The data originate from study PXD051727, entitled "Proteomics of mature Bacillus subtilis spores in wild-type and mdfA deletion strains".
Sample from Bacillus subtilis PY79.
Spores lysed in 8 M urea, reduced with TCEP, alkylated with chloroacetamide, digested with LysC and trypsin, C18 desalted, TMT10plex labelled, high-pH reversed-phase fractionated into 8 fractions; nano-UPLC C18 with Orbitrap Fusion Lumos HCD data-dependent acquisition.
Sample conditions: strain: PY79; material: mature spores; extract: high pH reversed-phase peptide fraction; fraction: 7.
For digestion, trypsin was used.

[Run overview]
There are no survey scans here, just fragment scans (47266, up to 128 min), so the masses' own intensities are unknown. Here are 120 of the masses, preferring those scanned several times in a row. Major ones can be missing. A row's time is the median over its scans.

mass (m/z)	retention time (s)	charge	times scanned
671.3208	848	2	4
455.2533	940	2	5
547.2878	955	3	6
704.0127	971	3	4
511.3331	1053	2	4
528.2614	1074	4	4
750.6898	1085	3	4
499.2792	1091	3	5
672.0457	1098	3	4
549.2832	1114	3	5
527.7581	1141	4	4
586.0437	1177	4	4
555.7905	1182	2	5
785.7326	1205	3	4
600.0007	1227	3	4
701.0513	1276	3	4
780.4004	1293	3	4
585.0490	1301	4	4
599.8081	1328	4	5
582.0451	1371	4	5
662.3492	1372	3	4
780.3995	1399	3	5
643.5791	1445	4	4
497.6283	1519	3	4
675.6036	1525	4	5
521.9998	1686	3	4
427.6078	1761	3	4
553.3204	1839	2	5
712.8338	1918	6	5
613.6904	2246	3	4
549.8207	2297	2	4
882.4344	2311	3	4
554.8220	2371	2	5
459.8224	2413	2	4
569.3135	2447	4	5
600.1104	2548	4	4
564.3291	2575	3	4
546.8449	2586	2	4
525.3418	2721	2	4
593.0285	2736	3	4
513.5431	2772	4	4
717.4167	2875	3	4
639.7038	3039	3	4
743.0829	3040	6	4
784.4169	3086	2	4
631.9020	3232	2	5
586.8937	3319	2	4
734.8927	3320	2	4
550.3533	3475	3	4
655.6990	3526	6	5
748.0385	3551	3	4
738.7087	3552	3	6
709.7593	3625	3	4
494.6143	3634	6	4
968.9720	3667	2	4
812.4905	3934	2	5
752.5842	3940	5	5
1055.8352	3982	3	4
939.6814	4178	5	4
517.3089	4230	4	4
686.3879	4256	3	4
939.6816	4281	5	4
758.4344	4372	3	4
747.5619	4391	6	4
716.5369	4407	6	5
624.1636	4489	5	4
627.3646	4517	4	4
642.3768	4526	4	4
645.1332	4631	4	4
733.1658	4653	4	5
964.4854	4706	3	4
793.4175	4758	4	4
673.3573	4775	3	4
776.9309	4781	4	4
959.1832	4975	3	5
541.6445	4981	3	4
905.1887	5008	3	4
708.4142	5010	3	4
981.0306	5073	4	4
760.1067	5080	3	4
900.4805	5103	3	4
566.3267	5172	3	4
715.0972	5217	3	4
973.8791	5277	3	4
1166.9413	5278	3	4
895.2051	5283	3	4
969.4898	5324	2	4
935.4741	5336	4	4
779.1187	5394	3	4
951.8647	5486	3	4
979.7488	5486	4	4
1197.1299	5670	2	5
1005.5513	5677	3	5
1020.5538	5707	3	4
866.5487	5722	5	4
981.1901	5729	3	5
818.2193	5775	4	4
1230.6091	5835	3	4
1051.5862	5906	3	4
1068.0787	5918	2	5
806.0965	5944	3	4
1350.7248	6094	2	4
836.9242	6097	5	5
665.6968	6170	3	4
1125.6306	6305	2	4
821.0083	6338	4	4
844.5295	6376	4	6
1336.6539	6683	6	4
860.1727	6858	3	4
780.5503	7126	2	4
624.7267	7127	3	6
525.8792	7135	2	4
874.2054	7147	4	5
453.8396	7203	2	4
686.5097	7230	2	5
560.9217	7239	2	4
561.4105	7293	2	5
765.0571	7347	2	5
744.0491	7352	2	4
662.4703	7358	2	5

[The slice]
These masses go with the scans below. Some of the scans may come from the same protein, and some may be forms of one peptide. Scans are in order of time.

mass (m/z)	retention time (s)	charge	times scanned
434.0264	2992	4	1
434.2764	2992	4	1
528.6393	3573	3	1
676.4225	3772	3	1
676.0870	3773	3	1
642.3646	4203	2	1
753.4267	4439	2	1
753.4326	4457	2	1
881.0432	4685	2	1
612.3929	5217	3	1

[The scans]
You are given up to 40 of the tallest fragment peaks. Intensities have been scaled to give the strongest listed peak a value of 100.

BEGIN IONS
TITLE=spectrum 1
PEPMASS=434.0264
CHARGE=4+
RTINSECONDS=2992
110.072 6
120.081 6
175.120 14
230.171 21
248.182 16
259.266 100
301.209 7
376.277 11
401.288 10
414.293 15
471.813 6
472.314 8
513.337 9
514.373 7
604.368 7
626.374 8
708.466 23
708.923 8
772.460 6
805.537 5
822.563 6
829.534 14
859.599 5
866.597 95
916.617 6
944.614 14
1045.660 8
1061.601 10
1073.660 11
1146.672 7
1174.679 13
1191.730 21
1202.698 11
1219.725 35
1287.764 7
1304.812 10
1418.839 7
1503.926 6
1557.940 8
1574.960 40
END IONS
Peaks accounted for:
mz,ion
1219.725,b6
230.171,whole tag
1191.730,a6
175.120,y1
944.614,b4-NH3
1202.698,b6-NH3
1073.660,b5-NH3
401.288,y3
472.314,b4-H2O^2
514.373,y4
1146.672,y9
772.460,y6
120.081,F immonium
805.537,b3
Peptide candidates:
* (+229.16)-K(+229.16)AFREEILIR	0.99
Protein: ATP-dependent protease PrkA (prkA, P39134)

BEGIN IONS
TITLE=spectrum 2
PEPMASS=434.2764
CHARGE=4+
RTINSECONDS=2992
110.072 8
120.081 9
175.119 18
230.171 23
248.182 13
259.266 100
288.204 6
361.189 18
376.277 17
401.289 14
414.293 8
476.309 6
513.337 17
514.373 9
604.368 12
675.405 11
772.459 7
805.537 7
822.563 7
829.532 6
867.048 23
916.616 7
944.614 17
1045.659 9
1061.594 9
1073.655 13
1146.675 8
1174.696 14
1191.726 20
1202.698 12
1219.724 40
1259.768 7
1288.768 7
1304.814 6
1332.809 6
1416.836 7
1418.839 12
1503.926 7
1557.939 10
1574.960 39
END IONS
Peaks accounted for:
mz,ion
1219.724,b6
230.171,whole tag
867.048,p^2
1191.726,a6
175.119,y1
944.614,b4-NH3
401.289,y3
1073.655,b5-NH3
1202.698,b6-NH3
514.373,y4
120.081,F immonium
1146.675,y9
772.459,y6
805.537,b3
1332.809,b7
288.204,y2
1304.814,a7
Peptide candidates:
* (+229.16)-K(+229.16)AFREEILIR selected as M+1	0.99
Protein: ATP-dependent protease PrkA (prkA, P39134)

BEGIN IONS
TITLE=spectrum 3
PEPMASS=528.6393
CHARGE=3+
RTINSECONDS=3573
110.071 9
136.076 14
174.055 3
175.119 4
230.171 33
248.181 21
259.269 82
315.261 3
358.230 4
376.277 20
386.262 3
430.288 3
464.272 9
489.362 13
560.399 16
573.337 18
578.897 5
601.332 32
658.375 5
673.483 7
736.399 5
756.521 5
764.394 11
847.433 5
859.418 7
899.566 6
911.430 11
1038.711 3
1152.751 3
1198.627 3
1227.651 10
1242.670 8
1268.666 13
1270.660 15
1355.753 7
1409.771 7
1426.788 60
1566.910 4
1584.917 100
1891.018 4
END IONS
Peaks accounted for:
mz,ion
230.171,whole tag
601.332,b3
376.277,y1
573.337,a3
560.399,y3
136.076,Y immonium
489.362,y2
911.430,b5
764.394,b4
110.071,H immonium
464.272,b2
673.483,y4
847.433,b5-CH4SO
736.399,a4
756.521,y5-CH4SO
Peptide candidates:
* (+229.16)-FSHYM(+15.99)IALK(+229.16)	0.99
Protein: Iron(3+)-hydroxamate import ATP-binding protein FhuC (fhuC, P49938)

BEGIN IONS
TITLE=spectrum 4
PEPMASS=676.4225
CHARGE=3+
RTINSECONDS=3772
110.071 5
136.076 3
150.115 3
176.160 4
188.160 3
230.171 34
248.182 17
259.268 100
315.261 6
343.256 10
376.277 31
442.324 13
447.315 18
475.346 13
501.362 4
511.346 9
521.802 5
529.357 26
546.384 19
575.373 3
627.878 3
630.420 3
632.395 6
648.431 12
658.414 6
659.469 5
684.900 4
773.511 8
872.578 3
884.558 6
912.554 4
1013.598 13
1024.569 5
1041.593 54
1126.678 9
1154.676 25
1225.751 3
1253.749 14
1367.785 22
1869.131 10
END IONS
Peaks accounted for:
mz,ion
1041.593,b7
230.171,whole tag
376.277,y1
529.357,y3-NH3
1154.676,b8
1367.785,b10
546.384,y3
1253.749,b9
475.346,y2
1013.598,a7
1126.678,a8
773.511,y5
884.558,a6
659.469,y4
1024.569,b7-NH3
912.554,b6
1225.751,a9
872.578,y6
Peptide candidates:
* (+229.16)-TRPQTVEIVNIAVK(+229.16) selected as M+1	0.99
Protein: Uncharacterized N-acetyltransferase YvbK (yvbK, O32248)

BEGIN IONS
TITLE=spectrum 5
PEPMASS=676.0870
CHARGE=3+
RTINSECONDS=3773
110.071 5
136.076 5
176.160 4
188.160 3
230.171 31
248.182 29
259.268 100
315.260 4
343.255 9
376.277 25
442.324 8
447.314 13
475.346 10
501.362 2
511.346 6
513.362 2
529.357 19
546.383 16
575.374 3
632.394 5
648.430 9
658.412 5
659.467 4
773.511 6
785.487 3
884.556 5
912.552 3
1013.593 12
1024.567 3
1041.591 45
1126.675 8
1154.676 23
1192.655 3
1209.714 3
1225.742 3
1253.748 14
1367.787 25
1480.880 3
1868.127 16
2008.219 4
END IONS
Peaks accounted for:
mz,ion
1041.591,b7
230.171,whole tag
1367.787,b10
376.277,y1
1154.676,b8
529.357,y3-NH3
546.383,y3
1253.748,b9
1013.593,a7
475.346,y2
1126.675,a8
773.511,y5
884.556,a6
659.467,y4
1024.567,b7-NH3
1225.742,a9
912.552,b6
1480.880,b11
Peptide candidates:
* (+229.16)-TRPQTVEIVNIAVK(+229.16)	0.99
Protein: Uncharacterized N-acetyltransferase YvbK (yvbK, O32248)

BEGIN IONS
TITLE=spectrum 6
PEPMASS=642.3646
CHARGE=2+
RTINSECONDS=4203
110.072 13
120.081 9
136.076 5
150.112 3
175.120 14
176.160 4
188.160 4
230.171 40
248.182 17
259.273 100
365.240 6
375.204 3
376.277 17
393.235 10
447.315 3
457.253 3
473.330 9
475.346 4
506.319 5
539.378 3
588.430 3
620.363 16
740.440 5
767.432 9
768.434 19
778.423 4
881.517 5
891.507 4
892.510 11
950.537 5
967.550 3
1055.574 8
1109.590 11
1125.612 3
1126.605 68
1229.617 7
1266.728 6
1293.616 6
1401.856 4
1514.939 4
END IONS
Peaks accounted for:
mz,ion
230.171,whole tag
620.363,b3
175.120,y1
393.235,b1
120.081,F immonium
767.432,b4
365.240,a1
136.076,Y immonium
506.319,b2
891.507,y8
778.423,y7
967.550,b6
Peptide candidates:
* (+229.16)-YLNFISAAR	0.90
Protein: ATP-dependent protease PrkA (prkA, P39134)

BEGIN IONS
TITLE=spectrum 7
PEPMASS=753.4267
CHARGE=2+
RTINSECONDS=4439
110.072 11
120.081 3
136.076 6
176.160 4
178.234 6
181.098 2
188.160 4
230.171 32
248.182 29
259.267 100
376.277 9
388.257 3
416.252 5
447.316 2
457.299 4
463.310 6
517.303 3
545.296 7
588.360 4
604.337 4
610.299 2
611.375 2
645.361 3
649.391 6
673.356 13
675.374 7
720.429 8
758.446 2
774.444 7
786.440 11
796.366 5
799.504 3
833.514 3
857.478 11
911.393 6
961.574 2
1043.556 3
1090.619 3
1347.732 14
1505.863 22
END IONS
Peaks accounted for:
mz,ion
230.171,whole tag
1505.863,p
673.356,b3
786.440,b4
857.478,b5
376.277,y1
720.429,y4
545.296,b2
649.391,y3
463.310,y2
416.252,b1
1090.619,y7
388.257,a1
833.514,y5
645.361,a3
1043.556,b6
517.303,a2
961.574,y6
758.446,a4
Peptide candidates:
* (+229.16)-WEQLAWSK(+229.16)	0.99
Protein: Uncharacterized protein YhdC (yhdC, O07531)

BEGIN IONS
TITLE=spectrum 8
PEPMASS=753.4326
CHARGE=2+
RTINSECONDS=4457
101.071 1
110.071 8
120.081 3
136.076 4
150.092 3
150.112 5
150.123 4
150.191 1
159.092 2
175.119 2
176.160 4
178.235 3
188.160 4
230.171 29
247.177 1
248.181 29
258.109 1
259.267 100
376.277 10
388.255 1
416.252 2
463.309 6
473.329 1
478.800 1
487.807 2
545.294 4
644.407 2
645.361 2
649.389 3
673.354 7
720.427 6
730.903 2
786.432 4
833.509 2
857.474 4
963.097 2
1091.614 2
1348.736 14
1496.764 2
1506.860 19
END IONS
Same precursor as scan 7 and at about the same time. Recurring here: scan 7's b3, b4, b5, y1, y2, y3, y4 and y5.
Peaks accounted for:
mz,ion
230.171,whole tag
376.277,y1
673.354,b3
463.309,y2
720.427,y4
857.474,b5
786.432,b4
545.294,b2
649.389,y3
416.252,b1
833.509,y5
159.092,W immonium
645.361,a3
101.071,Q immonium
388.255,a1
Peptide candidates:
* (+229.16)-WEQLAWSK(+229.16)	0.99
Protein: Uncharacterized protein YhdC (yhdC, O07531)

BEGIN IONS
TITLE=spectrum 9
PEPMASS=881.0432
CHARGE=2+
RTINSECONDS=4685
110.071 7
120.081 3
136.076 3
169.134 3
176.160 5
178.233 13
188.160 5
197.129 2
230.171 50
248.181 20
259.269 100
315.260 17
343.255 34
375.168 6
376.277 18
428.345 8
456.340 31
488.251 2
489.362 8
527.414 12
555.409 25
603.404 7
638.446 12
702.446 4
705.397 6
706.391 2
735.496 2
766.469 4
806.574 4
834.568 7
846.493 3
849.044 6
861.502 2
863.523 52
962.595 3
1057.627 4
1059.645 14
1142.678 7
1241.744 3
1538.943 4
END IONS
Peaks accounted for:
mz,ion
863.523,y5
230.171,whole tag
343.255,b1
456.340,b2
555.409,b3
376.277,y1
315.260,a1
1059.645,y7
638.446,b4-CH4SO
527.414,a3
428.345,a2
489.362,y2
1142.678,y8-CH4SO
603.404,y3
834.568,b6-CH4SO
849.044,p-CH4SO^2
375.168,internal-PYN
702.446,b4
766.469,y4
846.493,y5-NH3
136.076,Y immonium
169.134,internal-PV-CO
962.595,y6
1241.744,y9-CH4SO
735.496,b5-CH4SO
197.129,internal-PV
488.251,internal-PYNL
Peptide candidates:
* (+229.16)-IIVM(+15.99)PVPYNLK(+229.16)	0.99
Protein: ATP-dependent protease PrkA (prkA, P39134)

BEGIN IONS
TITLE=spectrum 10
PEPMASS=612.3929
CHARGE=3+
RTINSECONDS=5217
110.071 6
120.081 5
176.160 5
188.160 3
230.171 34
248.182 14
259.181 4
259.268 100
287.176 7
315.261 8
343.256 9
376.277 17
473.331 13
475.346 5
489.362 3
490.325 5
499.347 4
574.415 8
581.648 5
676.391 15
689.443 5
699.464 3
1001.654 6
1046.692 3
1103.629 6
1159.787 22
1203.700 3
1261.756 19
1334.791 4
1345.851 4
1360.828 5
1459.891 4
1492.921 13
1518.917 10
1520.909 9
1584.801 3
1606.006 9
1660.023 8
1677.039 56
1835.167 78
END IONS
Peaks accounted for:
mz,ion
1835.167,p
230.171,whole tag
1159.787,y6
1261.756,b7
376.277,y1
676.391,b4
1492.921,y9
343.256,b1
315.261,a1
574.415,y3
475.346,y2
490.325,b2
689.443,y4
1360.828,b8
120.081,F immonium
1459.891,b9
1345.851,y8
Peptide candidates:
* (+229.16)-LFADLK(+229.16)DVVK(+229.16)	0.99
Protein: ATP-dependent protease PrkA (prkA, P39134)

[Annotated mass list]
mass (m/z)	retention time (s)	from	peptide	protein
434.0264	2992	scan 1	(+229.16)-K(+229.16)AFREEILIR	prkA
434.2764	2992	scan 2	(+229.16)-K(+229.16)AFREEILIR selected as M+1	prkA
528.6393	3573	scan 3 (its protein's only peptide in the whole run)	(+229.16)-FSHYM(+15.99)IALK(+229.16)	fhuC (rests on one peptide)
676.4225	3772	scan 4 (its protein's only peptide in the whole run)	(+229.16)-TRPQTVEIVNIAVK(+229.16) selected as M+1	yvbK (rests on one peptide)
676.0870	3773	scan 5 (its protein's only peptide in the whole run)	(+229.16)-TRPQTVEIVNIAVK(+229.16)	yvbK (rests on one peptide)
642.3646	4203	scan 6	(+229.16)-YLNFISAAR	prkA
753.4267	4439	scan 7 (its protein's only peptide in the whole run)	(+229.16)-WEQLAWSK(+229.16)	yhdC (rests on one peptide)
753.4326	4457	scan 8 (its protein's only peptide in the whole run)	(+229.16)-WEQLAWSK(+229.16)	yhdC (rests on one peptide)
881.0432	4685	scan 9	(+229.16)-IIVM(+15.99)PVPYNLK(+229.16)	prkA
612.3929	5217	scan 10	(+229.16)-LFADLK(+229.16)DVVK(+229.16)	prkA

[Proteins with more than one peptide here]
- Scans 1, 2, 6, 9 and 10: 4 peptides of ATP-dependent protease PrkA (prkA, P39134). These scans cover residues 315-325, 457-465, 539-548 and 575-584 of its 631 residues.